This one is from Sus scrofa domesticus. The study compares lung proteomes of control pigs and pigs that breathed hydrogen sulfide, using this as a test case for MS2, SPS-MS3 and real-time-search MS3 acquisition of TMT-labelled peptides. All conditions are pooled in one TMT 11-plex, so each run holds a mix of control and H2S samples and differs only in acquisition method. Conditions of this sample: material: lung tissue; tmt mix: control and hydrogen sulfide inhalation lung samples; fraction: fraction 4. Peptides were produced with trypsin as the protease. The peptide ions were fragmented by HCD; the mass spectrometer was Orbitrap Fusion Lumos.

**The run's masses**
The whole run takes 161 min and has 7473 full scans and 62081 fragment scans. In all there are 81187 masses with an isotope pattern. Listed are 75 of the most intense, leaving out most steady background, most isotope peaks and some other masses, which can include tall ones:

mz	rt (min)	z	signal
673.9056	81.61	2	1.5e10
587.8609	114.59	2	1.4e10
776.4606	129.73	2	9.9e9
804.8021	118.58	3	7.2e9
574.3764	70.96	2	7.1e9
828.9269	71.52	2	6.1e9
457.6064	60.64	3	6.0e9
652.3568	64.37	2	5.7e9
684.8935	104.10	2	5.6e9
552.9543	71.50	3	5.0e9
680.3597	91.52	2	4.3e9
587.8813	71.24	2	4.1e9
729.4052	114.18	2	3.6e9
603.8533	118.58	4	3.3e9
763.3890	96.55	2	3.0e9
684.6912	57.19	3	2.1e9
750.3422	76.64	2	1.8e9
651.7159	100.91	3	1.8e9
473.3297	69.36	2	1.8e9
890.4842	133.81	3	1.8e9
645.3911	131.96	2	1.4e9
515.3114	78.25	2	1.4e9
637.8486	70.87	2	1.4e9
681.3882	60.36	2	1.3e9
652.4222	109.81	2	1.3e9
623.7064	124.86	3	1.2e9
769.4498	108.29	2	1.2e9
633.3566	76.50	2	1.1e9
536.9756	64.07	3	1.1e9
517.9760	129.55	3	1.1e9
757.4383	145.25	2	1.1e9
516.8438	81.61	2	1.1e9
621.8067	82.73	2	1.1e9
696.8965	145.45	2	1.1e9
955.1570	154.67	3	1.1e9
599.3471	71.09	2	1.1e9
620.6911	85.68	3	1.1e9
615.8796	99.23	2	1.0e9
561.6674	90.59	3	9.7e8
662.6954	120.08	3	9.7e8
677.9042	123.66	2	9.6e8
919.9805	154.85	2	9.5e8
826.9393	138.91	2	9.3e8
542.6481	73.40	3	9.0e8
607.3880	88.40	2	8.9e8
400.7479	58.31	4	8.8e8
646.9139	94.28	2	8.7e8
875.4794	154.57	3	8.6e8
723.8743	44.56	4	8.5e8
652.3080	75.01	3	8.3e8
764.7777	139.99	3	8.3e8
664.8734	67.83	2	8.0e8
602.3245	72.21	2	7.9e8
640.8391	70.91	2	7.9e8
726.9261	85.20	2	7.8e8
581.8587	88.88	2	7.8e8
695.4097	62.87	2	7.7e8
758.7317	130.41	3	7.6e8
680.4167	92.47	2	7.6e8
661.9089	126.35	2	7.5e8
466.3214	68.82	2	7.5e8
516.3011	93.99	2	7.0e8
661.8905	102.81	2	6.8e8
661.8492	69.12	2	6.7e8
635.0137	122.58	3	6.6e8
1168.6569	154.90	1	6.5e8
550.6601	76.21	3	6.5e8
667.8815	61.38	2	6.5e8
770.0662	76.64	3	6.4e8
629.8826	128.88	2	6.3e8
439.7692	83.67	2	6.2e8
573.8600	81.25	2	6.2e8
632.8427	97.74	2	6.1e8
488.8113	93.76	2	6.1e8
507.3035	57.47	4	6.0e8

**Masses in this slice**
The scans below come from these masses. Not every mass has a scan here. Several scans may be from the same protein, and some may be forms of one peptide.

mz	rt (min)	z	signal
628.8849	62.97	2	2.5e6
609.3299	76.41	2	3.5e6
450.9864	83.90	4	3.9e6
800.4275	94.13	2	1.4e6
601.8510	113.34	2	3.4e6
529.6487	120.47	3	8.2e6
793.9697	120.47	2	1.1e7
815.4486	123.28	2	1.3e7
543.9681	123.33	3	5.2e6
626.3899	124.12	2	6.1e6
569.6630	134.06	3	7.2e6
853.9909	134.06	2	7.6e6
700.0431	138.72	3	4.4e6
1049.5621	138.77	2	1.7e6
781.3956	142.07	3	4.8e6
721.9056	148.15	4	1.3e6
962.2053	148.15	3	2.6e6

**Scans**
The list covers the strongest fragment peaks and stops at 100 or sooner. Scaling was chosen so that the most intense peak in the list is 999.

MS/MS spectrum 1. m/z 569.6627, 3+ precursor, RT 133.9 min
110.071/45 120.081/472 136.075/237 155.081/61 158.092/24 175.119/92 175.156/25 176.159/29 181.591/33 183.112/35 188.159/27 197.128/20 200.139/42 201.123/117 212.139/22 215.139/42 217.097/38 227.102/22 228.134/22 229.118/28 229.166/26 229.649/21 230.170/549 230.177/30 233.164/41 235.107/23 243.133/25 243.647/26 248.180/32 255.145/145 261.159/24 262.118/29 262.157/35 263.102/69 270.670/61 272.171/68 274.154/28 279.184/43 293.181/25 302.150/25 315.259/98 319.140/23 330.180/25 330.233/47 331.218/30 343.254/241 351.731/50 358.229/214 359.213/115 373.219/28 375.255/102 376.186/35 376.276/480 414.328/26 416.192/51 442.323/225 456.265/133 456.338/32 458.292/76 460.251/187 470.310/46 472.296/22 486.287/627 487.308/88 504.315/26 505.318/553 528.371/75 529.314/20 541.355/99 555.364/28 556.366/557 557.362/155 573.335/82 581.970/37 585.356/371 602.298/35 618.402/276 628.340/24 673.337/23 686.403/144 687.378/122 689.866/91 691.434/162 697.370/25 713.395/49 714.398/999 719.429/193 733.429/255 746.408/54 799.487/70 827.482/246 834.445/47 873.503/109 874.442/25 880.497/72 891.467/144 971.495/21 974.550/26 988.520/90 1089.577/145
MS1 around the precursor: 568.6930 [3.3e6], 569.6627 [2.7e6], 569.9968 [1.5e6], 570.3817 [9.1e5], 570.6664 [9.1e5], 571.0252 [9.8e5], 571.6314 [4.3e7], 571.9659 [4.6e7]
Best hit: [TMT6plex]-QQVELFDLEK[TMT6plex]
Probability: 0.99
Other possibilities: none
From: carnitine O-palmitoyltransferase (CPT1A, A0A0B8RVZ5)
Interpreted peaks: 120.081 Imm-F | 200.139 int(QV-CO) | 201.123 int(VE-CO) | 215.139 int(EL-CO) | 228.134 int(QV) | 229.118 int(VE) | 230.170 tag ion | 233.164 int(LF-CO) | 235.107 int(FD-CO) | 243.133 int(EL) | 261.159 int(LF) | 263.102 int(FD) | 330.233 a1 | 358.229 b1 | 376.186 int(LFD) | 376.276 y1 | 458.292 a2 | 486.287 b2 | 487.308 y2-H2O | 505.318 y2 | 557.362 a3 | 585.356 b3 | 618.402 y3 | 686.403 a4 | 697.370 b4-NH3 | 714.398 b4 | 733.429 y4 | 799.487 a5 | 827.482 b5 | 880.497 y5 | 974.550 b6 | 1089.577 b7
Probably co-isolated: [TMT6plex]-LVNYPGFNISTPR, charge 3, m/z 569.65; its peaks: 175.119 y1 | 272.171 y2 | 373.219 y3 | 442.323 b2 | 460.251 y4 | 556.366 b3 | 573.335 y5 | 687.378 y6 | 719.429 b4 | 834.445 y7 | 873.503 b6 | 891.467 y8 | 988.520 y9

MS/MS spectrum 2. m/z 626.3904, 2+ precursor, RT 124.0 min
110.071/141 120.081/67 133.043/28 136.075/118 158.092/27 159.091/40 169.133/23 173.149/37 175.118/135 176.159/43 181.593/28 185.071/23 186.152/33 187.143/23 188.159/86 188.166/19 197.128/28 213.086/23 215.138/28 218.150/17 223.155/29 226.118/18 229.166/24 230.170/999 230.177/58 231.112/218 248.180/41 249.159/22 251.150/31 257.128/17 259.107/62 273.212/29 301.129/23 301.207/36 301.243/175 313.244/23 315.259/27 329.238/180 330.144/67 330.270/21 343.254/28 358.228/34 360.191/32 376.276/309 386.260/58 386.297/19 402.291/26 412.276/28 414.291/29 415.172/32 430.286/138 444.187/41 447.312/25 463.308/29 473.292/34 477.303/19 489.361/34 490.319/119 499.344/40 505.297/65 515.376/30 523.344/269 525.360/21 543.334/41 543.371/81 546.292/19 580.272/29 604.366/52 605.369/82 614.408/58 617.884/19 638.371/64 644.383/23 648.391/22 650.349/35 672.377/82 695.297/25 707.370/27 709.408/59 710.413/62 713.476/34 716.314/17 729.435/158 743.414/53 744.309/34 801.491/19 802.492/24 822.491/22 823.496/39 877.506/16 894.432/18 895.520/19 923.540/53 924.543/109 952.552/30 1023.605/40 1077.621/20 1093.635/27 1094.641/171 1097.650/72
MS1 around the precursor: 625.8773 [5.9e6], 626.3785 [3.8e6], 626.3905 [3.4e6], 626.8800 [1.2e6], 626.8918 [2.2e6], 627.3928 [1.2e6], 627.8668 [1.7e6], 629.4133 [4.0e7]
Best hit: [TMT6plex]-VTLADFK[TMT6plex]
Probability: 0.99
Other possibilities: none
From: Dishevelled segment polarity protein 1 (DVL1, A0A8D1JRS7)
Interpreted peaks: 120.081 Imm-F | 230.170 tag ion | 301.243 a1 | 329.238 b1 | 376.276 y1 | 402.291 a2 | 412.276 b2-H2O | 430.286 b2 | 515.376 a3 | 523.344 y2 | 525.360 b3-H2O | 543.371 b3 | 614.408 b4 | 638.371 y3 | 709.408 y4 | 729.435 b5 | 822.491 y5 | 923.540 y6

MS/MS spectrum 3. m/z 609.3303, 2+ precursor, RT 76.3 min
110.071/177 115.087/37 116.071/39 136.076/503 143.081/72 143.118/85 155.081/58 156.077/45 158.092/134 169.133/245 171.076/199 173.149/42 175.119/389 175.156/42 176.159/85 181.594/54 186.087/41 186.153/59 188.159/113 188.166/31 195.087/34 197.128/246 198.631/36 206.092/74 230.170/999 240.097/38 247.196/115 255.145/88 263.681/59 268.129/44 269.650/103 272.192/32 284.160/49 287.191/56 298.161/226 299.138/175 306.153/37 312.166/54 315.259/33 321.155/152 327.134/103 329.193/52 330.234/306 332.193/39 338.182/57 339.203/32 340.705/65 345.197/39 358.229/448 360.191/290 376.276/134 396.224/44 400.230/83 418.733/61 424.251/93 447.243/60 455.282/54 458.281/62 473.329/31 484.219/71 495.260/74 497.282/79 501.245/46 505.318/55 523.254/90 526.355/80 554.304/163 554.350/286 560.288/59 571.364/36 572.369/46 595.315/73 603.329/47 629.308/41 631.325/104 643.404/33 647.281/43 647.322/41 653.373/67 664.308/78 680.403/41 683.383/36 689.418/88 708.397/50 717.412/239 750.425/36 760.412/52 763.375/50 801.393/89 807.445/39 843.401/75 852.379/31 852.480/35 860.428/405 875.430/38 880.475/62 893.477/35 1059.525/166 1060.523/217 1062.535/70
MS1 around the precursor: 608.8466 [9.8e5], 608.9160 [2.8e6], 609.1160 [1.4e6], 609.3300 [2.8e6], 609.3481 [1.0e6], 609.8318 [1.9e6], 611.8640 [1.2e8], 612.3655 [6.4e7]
Best hit: [TMT6plex]-QPVYYYR
Probability: 0.99
Other possibilities: none
From: DnaJ homolog subfamily C member 1 (DNAJC1, A0A8D1NVD8)
Interpreted peaks: 136.076 Imm-Y | 158.092 y1-NH3 | 175.119 y1 | 230.170 tag ion | 321.155 y2-NH3 | 330.234 a1 | 338.182 y2 | 358.229 b1 | 360.191 int(PVY) | 455.282 b2 | 484.219 y3-NH3 | 501.245 y3 | 523.254 int(PVYY) | 526.355 a3 | 554.350 b3 | 647.281 y4-NH3 | 664.308 y4 | 689.418 a4 | 717.412 b4 | 763.375 y5 | 843.401 y6-NH3 | 852.480 a5 | 860.428 y6 | 880.475 b5

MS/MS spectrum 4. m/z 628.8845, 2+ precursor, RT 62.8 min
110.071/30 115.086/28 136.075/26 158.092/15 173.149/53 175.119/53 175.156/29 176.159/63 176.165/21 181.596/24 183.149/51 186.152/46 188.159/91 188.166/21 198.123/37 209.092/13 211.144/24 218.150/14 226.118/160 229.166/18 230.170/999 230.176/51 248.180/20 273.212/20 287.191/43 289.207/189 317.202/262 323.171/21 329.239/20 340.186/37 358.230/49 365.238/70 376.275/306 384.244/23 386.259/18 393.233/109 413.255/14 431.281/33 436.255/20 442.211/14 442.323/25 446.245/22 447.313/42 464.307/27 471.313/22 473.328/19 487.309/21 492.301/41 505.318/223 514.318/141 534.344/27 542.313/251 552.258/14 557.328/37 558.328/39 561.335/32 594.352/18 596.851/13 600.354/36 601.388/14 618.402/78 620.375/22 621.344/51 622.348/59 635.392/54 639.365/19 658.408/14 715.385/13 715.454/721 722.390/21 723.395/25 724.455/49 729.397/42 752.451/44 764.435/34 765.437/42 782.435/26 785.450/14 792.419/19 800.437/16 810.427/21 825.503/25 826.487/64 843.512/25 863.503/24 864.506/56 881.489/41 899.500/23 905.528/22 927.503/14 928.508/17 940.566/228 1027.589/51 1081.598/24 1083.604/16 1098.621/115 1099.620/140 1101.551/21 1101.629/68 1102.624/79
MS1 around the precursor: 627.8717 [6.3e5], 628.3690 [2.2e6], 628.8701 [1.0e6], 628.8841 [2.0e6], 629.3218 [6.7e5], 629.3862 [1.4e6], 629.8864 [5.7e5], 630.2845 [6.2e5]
Best hit: [TMT6plex]-SPQPIEK[TMT6plex]
Probability: 0.99
Other possibilities: none
From: cyclin-dependent kinase (A0A4X1U0F7)
Interpreted peaks: 183.149 int(PI-CO) | 198.123 int(PQ-CO) | 211.144 int(PI) | 226.118 int(PQ) | 230.170 tag ion | 289.207 a1 | 317.202 b1 | 323.171 int(PQP) | 340.186 int(PIE) | 358.230 y4++ | 376.275 y1 | 386.259 a2 | 413.255 y5-H2O++ | 436.255 int(PQPI) | 487.309 y2-H2O | 505.318 y2 | 514.318 a3 | 542.313 b3 | 618.402 y3 | 620.375 prec-NH3++ | 639.365 b4 | 715.454 y4 | 724.455 a5 | 752.451 b5 | 825.503 y5-H2O | 826.487 y5-NH3 | 843.512 y5 | 881.489 b6 | 940.566 y6

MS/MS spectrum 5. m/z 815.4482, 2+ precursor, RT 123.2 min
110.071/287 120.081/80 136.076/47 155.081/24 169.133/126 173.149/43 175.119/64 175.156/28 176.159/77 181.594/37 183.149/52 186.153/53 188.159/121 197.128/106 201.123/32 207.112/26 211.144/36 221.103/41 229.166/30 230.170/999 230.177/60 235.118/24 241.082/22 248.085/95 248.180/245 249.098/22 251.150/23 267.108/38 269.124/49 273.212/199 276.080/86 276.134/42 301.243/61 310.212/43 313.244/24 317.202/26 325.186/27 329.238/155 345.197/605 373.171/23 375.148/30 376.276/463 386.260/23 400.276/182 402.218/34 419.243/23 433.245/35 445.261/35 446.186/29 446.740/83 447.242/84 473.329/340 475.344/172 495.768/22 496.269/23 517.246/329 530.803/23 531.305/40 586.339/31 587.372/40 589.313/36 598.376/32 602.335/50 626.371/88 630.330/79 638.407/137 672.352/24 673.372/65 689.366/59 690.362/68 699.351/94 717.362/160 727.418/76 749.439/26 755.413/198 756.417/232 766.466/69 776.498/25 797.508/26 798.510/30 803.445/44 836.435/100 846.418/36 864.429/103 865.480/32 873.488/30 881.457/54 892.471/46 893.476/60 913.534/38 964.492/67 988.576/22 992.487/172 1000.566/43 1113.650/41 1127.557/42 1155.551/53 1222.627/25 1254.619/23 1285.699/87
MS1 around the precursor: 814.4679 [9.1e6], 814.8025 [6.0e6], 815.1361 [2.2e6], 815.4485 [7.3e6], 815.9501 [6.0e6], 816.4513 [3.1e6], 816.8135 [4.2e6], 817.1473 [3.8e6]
Best hit: [TMT6plex]-N[Deamidated]GDLSFQYVK[TMT6plex]
Probability: 0.99
Other possibilities: none
From: Glucosamine-6-phosphate isomerase (GNPDA1, A0A8D1P903)
Interpreted peaks: 120.081 Imm-F | 136.076 Imm-Y | 230.170 tag ion | 317.202 a1 | 345.197 b1 | 373.171 int(GDLS) | 376.276 y1 | 402.218 b2 | 475.344 y2 | 517.246 b3 | 602.335 a4 | 630.330 b4 | 638.407 y3 | 689.366 a5 | 699.351 b5-H2O | 717.362 b5 | 749.439 y4-NH3 | 766.466 y4 | 836.435 a6 | 846.418 b6-H2O | 864.429 b6 | 913.534 y5 | 964.492 a7 | 992.487 b7 | 1000.566 y6 | 1113.650 y7 | 1127.557 a8 | 1155.551 b8 | 1254.619 b9 | 1285.699 y9

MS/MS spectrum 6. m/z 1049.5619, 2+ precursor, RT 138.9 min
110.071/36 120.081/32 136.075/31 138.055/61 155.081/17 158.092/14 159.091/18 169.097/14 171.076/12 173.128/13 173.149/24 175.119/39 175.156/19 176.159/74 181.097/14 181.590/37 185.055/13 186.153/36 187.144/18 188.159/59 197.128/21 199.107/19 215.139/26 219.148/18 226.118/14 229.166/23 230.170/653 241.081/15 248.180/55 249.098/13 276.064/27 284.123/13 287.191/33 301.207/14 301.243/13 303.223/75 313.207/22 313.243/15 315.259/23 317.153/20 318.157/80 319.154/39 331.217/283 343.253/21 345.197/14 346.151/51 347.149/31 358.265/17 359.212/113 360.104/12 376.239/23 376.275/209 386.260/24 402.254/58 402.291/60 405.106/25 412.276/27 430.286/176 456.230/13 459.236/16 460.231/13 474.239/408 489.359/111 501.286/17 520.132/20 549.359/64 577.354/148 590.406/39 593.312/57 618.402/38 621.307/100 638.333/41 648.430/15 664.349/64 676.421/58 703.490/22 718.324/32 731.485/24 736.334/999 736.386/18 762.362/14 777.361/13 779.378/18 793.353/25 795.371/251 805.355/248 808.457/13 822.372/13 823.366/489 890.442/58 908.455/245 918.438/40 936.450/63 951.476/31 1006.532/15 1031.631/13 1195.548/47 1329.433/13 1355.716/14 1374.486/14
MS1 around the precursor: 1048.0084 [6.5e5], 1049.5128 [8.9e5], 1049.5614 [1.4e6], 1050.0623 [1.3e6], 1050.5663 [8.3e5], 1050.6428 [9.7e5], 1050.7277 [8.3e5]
Best hit: [TMT6plex]-TVFVC[Carbamidomethyl]DEDATLELK[TMT6plex]
Probability: 0.99
Other possibilities: none
From: Glucosamine-6-phosphate isomerase (GNPDA1, A0A8D1P903)
Interpreted peaks: 120.081 Imm-F | 230.170 tag ion | 303.223 a1 | 331.217 b1 | 358.265 y1-H2O | 360.104 int(DED) | 376.275 y1 | 402.291 a2 | 405.106 int(C[Carbamidomethyl]DE) | 412.276 b2-H2O | 430.286 b2 | 489.359 y2 | 501.286 y7-NH3++ | 520.132 int(C[Carbamidomethyl]DED) | 549.359 a3 | 577.354 b3 | 618.402 y3 | 648.430 a4 | 676.421 b4 | 731.485 y4 | 951.476 b6 | 1195.548 b8

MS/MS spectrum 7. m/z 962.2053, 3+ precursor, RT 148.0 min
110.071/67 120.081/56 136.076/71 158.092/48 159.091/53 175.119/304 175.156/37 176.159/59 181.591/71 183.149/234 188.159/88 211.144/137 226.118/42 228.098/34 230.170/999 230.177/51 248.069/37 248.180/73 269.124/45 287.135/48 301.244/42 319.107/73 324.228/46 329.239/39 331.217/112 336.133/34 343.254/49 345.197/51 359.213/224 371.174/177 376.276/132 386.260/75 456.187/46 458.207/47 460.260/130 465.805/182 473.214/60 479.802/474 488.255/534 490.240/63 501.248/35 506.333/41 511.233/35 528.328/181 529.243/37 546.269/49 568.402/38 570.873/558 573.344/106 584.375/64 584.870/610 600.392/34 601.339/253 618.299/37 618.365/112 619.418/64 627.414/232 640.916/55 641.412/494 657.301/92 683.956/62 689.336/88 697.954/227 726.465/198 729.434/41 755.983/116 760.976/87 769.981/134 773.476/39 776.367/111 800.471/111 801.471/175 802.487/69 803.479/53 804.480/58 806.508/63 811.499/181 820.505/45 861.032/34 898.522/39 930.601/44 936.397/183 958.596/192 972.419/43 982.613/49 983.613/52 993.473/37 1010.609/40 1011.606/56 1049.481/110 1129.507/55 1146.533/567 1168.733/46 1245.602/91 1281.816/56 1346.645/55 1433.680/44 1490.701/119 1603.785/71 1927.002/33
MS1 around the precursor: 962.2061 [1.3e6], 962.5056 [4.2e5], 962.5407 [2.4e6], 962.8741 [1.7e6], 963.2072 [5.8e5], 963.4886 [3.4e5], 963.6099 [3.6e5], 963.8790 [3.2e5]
Best hit: [TMT6plex]-EEIK[TMT6plex]PILLGSTVPLC[Carbamidomethyl]SAQWER
Probability: 0.99
Other possibilities: none
From: carnitine O-palmitoyltransferase (CPT1A, A0A0B8RVZ5)
Interpreted peaks: 158.092 y1-NH3 | 159.091 Imm-W | 175.119 y1 | 183.149 int(PI-CO) | 211.144 int(PI) | 230.170 tag ion | 248.069 int(C[Carbamidomethyl]S) | 287.135 y2-NH3 | 319.107 int(C[Carbamidomethyl]SA) | 324.228 int(PIL) | 331.217 a1 | 359.213 b1 | 371.174 int(PLC[Carbamidomethyl]) | 458.207 int(PLC[Carbamidomethyl]S) | 460.260 a2 | 473.214 y3-NH3 | 479.802 b4++ | 488.255 b2 | 490.240 y3 | 528.328 b5++ | 529.243 int(PLC[Carbamidomethyl]SA) | 568.402 int(IK[TMT6plex]P) | 573.344 a3 | 584.870 b6++ | 600.392 int(EIK[TMT6plex]) | 601.339 b3 | 618.299 y4 | 641.412 b7++ | 657.301 int(PLC[Carbamidomethyl]SAQ) | 689.336 y5 | 697.954 b8++ | 726.465 b9++ | 760.976 b10-H2O++ | 769.981 b10++ | 776.367 y6 | 811.499 b11-H2O++ | 820.505 b11++ | 861.032 b12-H2O++ | 930.601 a4 | 936.397 y7 | 958.596 b4 | 1049.481 y8 | 1129.507 y9-NH3 | 1146.533 y9 | 1168.733 b6 | 1245.602 y10 | 1281.816 b7 | 1346.645 y11 | 1433.680 y12 | 1490.701 y13 | 1603.785 y14 | 1927.002 y17

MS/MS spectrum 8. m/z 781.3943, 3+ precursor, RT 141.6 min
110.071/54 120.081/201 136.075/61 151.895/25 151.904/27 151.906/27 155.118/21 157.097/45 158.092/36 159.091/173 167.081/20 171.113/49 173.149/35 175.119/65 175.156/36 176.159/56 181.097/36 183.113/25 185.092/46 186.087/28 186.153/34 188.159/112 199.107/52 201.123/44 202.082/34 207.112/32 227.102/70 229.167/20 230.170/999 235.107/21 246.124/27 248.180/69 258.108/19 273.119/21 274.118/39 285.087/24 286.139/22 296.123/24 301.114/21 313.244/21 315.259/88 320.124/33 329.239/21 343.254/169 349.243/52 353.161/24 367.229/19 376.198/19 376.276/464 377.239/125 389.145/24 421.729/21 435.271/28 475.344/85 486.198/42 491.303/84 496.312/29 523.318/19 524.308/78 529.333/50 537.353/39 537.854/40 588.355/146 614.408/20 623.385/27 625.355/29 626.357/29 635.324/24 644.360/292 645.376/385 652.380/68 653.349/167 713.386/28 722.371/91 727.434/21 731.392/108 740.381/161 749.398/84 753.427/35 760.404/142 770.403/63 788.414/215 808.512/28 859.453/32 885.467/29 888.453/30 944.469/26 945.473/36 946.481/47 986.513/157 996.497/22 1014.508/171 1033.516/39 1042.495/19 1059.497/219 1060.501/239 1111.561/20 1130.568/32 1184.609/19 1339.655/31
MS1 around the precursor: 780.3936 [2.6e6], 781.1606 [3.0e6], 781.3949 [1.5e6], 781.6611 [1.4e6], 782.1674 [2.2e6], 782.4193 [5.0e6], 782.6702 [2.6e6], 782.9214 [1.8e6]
Best hit: [TMT6plex]-LWDSGPEPTPSWDGPDK[TMT6plex]
Probability: 0.99
Other possibilities: none
From: E3 ubiquitin-protein ligase RNF31 (A0A8D2CCT5)
Interpreted peaks: 159.091 Imm-W | 230.170 tag ion | 286.139 int(TPS) | 315.259 a1 | 343.254 b1 | 376.276 y1 | 389.145 int(WDS) | 486.198 int(PSWD) | 491.303 y2 | 529.333 b2 | 588.355 y3 | 644.360 b3 | 645.376 y4 | 713.386 b4-H2O | 731.392 b4 | 760.404 y5 | 770.403 b5-H2O | 788.414 b5 | 885.467 b6 | 946.481 y6 | 986.513 a7 | 996.497 b7-H2O | 1014.508 b7 | 1033.516 y7 | 1111.561 b8 | 1130.568 y8

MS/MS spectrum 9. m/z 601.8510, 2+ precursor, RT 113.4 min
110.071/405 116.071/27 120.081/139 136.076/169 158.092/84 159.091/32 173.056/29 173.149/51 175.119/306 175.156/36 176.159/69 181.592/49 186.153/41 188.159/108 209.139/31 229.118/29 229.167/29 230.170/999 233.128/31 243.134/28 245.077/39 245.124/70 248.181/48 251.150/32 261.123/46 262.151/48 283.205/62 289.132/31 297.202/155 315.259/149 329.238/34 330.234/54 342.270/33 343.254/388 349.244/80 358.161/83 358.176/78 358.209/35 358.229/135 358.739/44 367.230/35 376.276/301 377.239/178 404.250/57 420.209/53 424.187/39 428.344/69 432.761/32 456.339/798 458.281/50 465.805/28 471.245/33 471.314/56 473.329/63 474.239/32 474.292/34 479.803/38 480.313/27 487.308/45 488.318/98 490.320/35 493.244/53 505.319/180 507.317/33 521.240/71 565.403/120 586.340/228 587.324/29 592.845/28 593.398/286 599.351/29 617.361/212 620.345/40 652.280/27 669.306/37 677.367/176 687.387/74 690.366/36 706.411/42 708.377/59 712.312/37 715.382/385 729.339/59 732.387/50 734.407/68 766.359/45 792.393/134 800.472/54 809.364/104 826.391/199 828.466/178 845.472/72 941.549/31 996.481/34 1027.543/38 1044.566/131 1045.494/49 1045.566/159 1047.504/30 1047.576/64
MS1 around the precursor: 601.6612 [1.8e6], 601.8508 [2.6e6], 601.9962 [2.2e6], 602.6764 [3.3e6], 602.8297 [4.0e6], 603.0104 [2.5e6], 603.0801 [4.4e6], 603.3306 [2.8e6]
Best hit: [TMT6plex]-QLDELLSR
Probability: 0.99
Other possibilities: none
From: DnaJ homolog subfamily C member 1 (DNAJC1, A0A8D1NVD8)
Interpreted peaks: 158.092 y1-NH3 | 175.119 y1 | 230.170 tag ion | 245.124 y2-NH3 | 262.151 y2 | 330.234 a1 | 358.161 int(LDE) | 358.209 y3-NH3 | 358.229 b1 | 471.245 int(LDEL) | 471.314 b2 | 488.318 y4 | 586.340 b3 | 592.845 prec-H2O++ | 599.351 y5-H2O | 617.361 y5 | 687.387 a4 | 715.382 b4 | 732.387 y6 | 800.472 a5 | 828.466 b5 | 845.472 y7 | 941.549 b6

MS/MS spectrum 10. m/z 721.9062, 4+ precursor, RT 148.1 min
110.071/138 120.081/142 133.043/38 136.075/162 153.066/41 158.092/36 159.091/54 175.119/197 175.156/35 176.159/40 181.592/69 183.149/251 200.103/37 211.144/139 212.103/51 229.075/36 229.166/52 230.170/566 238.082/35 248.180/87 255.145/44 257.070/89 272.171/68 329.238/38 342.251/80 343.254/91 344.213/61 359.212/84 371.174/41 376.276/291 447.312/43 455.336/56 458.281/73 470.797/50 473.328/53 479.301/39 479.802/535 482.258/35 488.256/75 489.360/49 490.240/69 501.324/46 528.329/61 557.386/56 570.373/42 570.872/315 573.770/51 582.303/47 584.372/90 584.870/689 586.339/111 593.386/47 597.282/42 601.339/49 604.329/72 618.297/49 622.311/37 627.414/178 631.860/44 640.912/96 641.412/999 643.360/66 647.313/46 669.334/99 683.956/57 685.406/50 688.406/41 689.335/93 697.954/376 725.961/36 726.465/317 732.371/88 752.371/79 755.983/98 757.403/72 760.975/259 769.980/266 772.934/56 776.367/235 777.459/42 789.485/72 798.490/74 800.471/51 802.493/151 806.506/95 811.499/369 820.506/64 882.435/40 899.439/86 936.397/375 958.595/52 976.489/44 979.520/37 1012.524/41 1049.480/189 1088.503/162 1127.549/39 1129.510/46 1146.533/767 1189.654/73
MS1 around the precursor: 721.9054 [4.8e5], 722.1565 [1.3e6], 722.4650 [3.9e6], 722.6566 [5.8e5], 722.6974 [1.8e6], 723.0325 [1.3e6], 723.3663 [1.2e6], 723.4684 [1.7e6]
Same neutral mass as scan 7, in a different charge state and at about the same time. The peaks in common include scan 7's y1, y3, y4, y5, y6, y7, y8 and y9.
Best hit: [TMT6plex]-EEIK[TMT6plex]PILLGSTVPLC[Carbamidomethyl]SAQWER
Probability: 0.99
Other possibilities: none
From: carnitine O-palmitoyltransferase (CPT1A, A0A0B8RVZ5)
Interpreted peaks: 133.043 Imm-C(cam) | 158.092 y1-NH3 | 159.091 Imm-W | 175.119 y1 | 183.149 int(PI-CO) | 200.103 int(AQ) | 211.144 int(PI) | 230.170 tag ion | 359.212 b1 | 371.174 int(PLC[Carbamidomethyl]) | 470.797 b4-H2O++ | 479.802 b4++ | 488.256 b2 | 490.240 y3 | 528.329 b5++ | 573.770 y9++ | 584.870 b6++ | 601.339 b3 | 618.297 y4 | 641.412 b7++ | 689.335 y5 | 697.954 b8++ | 726.465 b9++ | 760.975 b10-H2O++ | 769.980 b10++ | 776.367 y6 | 811.499 b11-H2O++ | 820.506 b11++ | 936.397 y7 | 958.595 b4 | 1049.480 y8 | 1129.510 y9-NH3 | 1146.533 y9

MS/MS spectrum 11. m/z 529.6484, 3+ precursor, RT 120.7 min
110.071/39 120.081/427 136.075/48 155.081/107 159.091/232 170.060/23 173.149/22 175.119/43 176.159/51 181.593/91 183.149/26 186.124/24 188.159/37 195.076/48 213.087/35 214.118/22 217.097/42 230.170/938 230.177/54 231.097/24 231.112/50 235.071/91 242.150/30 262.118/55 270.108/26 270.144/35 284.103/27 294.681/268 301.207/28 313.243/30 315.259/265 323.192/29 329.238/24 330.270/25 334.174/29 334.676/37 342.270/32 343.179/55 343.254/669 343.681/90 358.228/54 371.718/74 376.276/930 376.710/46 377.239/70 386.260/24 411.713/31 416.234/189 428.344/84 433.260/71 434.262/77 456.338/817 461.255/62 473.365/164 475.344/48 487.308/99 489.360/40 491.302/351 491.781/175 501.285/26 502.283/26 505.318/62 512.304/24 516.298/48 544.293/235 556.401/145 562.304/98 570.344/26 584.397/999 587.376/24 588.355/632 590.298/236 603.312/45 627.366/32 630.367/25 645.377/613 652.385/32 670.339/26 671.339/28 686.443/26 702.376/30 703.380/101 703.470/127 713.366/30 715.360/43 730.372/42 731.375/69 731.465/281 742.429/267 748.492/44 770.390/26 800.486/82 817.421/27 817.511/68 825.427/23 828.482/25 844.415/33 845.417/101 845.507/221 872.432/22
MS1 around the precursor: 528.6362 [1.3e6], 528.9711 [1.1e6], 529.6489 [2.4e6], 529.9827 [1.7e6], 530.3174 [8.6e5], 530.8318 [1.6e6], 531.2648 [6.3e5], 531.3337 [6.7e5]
Best hit: [TMT6plex]-IIQFNPGPDK[TMT6plex]
Probability: 0.99
Other possibilities: none
From: Glucosamine-6-phosphate isomerase (GNPDA1, A0A8D1P903)
Interpreted peaks: 120.081 Imm-F | 155.081 int(PG) | 213.087 int(PD) | 230.170 tag ion | 242.150 int(IQ) | 262.118 int(FN) | 270.108 int(GPD) | 294.681 y3++ | 315.259 a1 | 323.192 y4++ | 343.254 b1 | 371.718 y5++ | 376.276 y1 | 428.344 a2 | 456.338 b2 | 491.302 y2 | 556.401 a3 | 570.344 y3-H2O | 584.397 b3 | 588.355 y3 | 627.366 y4-H2O | 645.377 y4 | 703.470 a4 | 731.465 b4 | 742.429 y5 | 817.511 a5 | 828.482 b5-NH3 | 845.507 b5

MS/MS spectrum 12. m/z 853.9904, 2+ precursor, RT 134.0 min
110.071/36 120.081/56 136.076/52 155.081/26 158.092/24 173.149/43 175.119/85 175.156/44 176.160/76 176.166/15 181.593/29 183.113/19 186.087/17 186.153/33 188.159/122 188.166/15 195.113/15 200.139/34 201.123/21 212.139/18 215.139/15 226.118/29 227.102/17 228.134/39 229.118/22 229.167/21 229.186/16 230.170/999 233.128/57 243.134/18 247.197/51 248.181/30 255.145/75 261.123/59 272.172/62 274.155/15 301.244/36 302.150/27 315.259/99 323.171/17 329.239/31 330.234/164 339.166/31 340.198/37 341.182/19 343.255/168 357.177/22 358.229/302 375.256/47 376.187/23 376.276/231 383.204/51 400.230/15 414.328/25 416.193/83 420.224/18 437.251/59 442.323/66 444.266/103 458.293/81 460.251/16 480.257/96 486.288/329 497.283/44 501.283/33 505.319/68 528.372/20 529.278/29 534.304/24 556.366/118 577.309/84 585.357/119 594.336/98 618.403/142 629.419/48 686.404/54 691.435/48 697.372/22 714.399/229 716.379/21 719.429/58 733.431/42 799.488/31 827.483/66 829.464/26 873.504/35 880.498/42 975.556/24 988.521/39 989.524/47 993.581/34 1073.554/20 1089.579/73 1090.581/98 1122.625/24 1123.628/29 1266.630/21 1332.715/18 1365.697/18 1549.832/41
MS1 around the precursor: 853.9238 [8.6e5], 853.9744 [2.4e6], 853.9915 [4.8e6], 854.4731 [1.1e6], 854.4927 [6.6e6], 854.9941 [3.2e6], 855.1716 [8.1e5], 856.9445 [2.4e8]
Same neutral mass as scan 1, in a different charge state and at about the same time. The peaks in common include scan 1's b4, b5, b7, y1, y2, y3, y4 and y5.
Best hit: [TMT6plex]-QQVELFDLEK[TMT6plex]
Probability: 0.99
Other possibilities: none
From: carnitine O-palmitoyltransferase (CPT1A, A0A0B8RVZ5)
Interpreted peaks: 120.081 Imm-F | 230.170 tag ion | 330.234 a1 | 339.166 int(QVE-H2O) | 357.177 int(QVE) | 358.229 b1 | 376.187 int(LFD) | 376.276 y1 | 458.293 a2 | 486.288 b2 | 505.319 y2 | 585.357 b3 | 618.403 y3 | 686.404 a4 | 697.372 b4-NH3 | 714.399 b4 | 733.431 y4 | 799.488 a5 | 827.483 b5 | 880.498 y5 | 993.581 y6 | 1089.579 b7 | 1090.581 b7 13C | 1122.625 y7 | 1123.628 y7 13C | 1332.715 y9-NH3
Probably co-isolated: [TMT6plex]-LVNYPGFNISTPR, charge 2, m/z 853.97; its peaks: 175.119 y1 | 272.172 y2 | 442.323 b2 | 460.251 y4 | 556.366 b3 | 719.429 b4 | 873.504 b6 | 988.521 y9

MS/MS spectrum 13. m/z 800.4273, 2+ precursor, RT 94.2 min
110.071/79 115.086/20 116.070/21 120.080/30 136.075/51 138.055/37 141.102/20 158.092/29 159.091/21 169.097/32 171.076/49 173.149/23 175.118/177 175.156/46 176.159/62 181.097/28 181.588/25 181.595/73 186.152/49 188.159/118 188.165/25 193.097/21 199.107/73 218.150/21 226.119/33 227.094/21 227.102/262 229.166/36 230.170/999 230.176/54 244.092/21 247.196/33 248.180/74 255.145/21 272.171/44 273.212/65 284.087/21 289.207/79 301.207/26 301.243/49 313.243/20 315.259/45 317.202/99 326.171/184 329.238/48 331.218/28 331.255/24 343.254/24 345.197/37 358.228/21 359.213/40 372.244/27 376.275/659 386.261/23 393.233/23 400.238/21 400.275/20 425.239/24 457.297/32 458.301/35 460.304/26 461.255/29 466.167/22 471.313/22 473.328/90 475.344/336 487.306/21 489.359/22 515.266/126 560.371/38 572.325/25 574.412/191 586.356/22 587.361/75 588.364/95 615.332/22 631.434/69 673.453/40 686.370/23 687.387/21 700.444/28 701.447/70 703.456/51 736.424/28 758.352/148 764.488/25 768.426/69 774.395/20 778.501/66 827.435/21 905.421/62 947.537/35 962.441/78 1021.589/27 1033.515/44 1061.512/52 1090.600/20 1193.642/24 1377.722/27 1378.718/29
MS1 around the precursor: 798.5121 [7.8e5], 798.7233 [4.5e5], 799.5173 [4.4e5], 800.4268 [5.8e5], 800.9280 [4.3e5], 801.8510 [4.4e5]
Best hit: [TMT6plex]-SM[Oxidation]DQDFGVVK[TMT6plex]
Probability: 0.85
Other possibilities: another sequence or form (0.15)
From: Dishevelled segment polarity protein 1 (DVL1, A0A8D1JRS7)
Interpreted peaks: 120.080 Imm-F | 230.170 tag ion | 289.207 a1 | 317.202 b1 | 376.275 y1 | 400.238 b2-CH4SO | 475.344 y2 | 515.266 b3-CH4SO | 574.412 y3 | 631.434 y4 | 758.352 b5-CH4SO | 768.426 prec-CH4SO++ | 778.501 y5 | 905.421 b6-CH4SO | 962.441 b7-CH4SO | 1021.589 y7 | 1061.512 b8-CH4SO

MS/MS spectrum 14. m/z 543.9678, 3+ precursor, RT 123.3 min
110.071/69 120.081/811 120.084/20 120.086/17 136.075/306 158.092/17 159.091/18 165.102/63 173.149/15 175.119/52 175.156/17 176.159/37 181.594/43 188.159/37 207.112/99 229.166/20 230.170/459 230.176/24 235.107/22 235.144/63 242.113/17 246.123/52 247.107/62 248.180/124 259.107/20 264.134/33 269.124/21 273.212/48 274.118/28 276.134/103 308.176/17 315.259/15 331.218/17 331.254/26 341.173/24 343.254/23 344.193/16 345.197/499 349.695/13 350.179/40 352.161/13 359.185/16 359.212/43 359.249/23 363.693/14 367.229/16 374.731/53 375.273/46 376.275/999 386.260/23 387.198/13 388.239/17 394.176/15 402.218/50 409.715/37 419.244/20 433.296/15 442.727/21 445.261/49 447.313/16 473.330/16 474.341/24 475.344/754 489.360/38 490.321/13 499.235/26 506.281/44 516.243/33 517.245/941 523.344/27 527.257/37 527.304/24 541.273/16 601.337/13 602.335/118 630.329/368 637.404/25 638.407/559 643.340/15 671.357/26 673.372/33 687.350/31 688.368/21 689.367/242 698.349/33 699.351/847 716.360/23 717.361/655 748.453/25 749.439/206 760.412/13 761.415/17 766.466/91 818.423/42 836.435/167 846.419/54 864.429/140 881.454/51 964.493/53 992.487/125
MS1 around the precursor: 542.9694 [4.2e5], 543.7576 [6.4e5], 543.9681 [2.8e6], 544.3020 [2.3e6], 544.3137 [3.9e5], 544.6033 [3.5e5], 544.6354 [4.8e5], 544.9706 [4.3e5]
The same neutral mass as scan 5, at another charge and at about the same time. Recurring here: scan 5's b4, b5, b6, b7, y1, y2, y3 and y4.
Best hit: [TMT6plex]-N[Deamidated]GDLSFQYVK[TMT6plex]
Probability: 0.99
Other possibilities: none
From: Glucosamine-6-phosphate isomerase (GNPDA1, A0A8D1P903)
Interpreted peaks: 120.081 Imm-F | 136.075 Imm-Y | 207.112 int(SF-CO) | 230.170 tag ion | 235.107 int(SF) | 276.134 int(FQ) | 345.197 b1 | 359.249 y1-NH3 | 376.275 y1 | 402.218 b2 | 475.344 y2 | 499.235 b3-H2O | 517.245 b3 | 602.335 a4 | 630.329 b4 | 638.407 y3 | 689.367 a5 | 699.351 b5-H2O | 717.361 b5 | 748.453 y4-H2O | 749.439 y4-NH3 | 766.466 y4 | 836.435 a6 | 846.419 b6-H2O | 864.429 b6 | 964.493 a7 | 992.487 b7

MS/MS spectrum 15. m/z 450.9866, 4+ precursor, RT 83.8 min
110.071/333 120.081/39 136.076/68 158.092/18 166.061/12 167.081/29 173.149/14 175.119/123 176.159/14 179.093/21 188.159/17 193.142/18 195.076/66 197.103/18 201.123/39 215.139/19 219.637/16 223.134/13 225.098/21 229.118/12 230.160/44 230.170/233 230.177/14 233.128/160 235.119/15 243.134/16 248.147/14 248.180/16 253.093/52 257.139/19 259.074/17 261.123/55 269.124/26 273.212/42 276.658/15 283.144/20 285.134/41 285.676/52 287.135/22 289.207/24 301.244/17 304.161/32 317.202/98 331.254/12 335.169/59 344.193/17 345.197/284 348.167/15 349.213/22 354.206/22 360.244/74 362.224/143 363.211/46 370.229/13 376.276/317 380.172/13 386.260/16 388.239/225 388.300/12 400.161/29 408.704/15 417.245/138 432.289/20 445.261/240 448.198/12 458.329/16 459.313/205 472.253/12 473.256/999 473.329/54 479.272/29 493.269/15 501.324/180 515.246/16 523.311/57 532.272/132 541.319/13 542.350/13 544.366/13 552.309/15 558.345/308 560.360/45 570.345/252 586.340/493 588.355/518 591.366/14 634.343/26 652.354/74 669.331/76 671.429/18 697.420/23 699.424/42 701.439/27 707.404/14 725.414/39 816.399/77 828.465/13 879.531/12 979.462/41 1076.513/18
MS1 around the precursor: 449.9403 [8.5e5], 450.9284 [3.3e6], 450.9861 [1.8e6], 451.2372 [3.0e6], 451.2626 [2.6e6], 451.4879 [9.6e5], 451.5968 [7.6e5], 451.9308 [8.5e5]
Best hit: [TMT6plex]-SALSHPYFHDLER
Probability: 0.99
Other possibilities: none
From: cyclin-dependent kinase (A0A4X1U0F7)
Interpreted peaks: 110.071 Imm-H | 120.081 Imm-F | 136.076 Imm-Y | 158.092 y1-NH3 | 175.119 y1 | 230.170 tag ion | 287.135 y2-NH3 | 289.207 a1 | 304.161 y2 | 317.202 b1 | 335.169 y5++ | 354.206 b5-H2O++ | 360.244 a2 | 363.211 b5++ | 370.229 b2-H2O | 388.239 b2 | 400.161 int(FHD) | 408.704 y6++ | 417.245 y3 | 448.198 int(YFH) | 473.329 a3 | 493.269 b7++ | 501.324 b3 | 515.246 y4-NH3 | 532.272 y4 | 560.360 a4 | 570.345 b4-H2O | 588.355 b4 | 669.331 y5 | 697.420 a5 | 707.404 b5-H2O | 725.414 b5 | 816.399 y6 | 979.462 y7 | 1076.513 y8

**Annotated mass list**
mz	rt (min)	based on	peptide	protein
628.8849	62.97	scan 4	[TMT6plex]-SPQPIEK[TMT6plex]	cyclin-dependent kinase (A0A4X1U0F7)
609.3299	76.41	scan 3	[TMT6plex]-QPVYYYR	DNAJC1
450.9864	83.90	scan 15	[TMT6plex]-SALSHPYFHDLER	cyclin-dependent kinase (A0A4X1U0F7)
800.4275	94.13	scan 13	[TMT6plex]-SM[Oxidation]DQDFGVVK[TMT6plex]	DVL1
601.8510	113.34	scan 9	[TMT6plex]-QLDELLSR	DNAJC1
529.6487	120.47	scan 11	[TMT6plex]-IIQFNPGPDK[TMT6plex]	GNPDA1
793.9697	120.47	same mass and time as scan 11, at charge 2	[TMT6plex]-IIQFNPGPDK[TMT6plex]	GNPDA1
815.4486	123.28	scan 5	[TMT6plex]-N[Deamidated]GDLSFQYVK[TMT6plex]	GNPDA1
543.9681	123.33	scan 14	[TMT6plex]-N[Deamidated]GDLSFQYVK[TMT6plex]	GNPDA1
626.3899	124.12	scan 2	[TMT6plex]-VTLADFK[TMT6plex]	DVL1
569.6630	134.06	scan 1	[TMT6plex]-QQVELFDLEK[TMT6plex]	CPT1A
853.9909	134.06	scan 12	[TMT6plex]-QQVELFDLEK[TMT6plex]	CPT1A
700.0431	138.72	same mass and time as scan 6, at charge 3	[TMT6plex]-TVFVC[Carbamidomethyl]DEDATLELK[TMT6plex]	GNPDA1
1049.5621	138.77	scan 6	[TMT6plex]-TVFVC[Carbamidomethyl]DEDATLELK[TMT6plex]	GNPDA1
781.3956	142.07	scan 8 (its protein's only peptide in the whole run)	[TMT6plex]-LWDSGPEPTPSWDGPDK[TMT6plex]	E3 ubiquitin-protein ligase RNF31 (A0A8D2CCT5) (rests on one peptide)
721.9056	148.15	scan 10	[TMT6plex]-EEIK[TMT6plex]PILLGSTVPLC[Carbamidomethyl]SAQWER	CPT1A
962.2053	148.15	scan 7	[TMT6plex]-EEIK[TMT6plex]PILLGSTVPLC[Carbamidomethyl]SAQWER	CPT1A

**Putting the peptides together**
- Scans 1, 7, 10 and 12: 2 peptides of carnitine O-palmitoyltransferase (CPT1A, A0A0B8RVZ5). These scans cover residues 289-309 and 691-700 of its 772 residues.
- Scans 2 and 13: 2 peptides of Dishevelled segment polarity protein 1 (DVL1, A0A8D1JRS7). These scans cover residues 28-34 and 51-60 of its 893 residues.
- Scans 3 and 9: 2 peptides of DnaJ homolog subfamily C member 1 (DNAJC1, A0A8D1NVD8). These scans cover residues 130-136 and 170-177 of its 540 residues.
- Scans 4 and 15: 2 peptides of cyclin-dependent kinase (A0A4X1U0F7). These scans cover residues 336-342 and 371-383 of its 404 residues.
- Scans 5, 6, 11 and 14: 3 peptides of Glucosamine-6-phosphate isomerase (GNPDA1, A0A8D1P903). These scans cover residues 44-53, 78-87 and 255-268 of its 309 residues.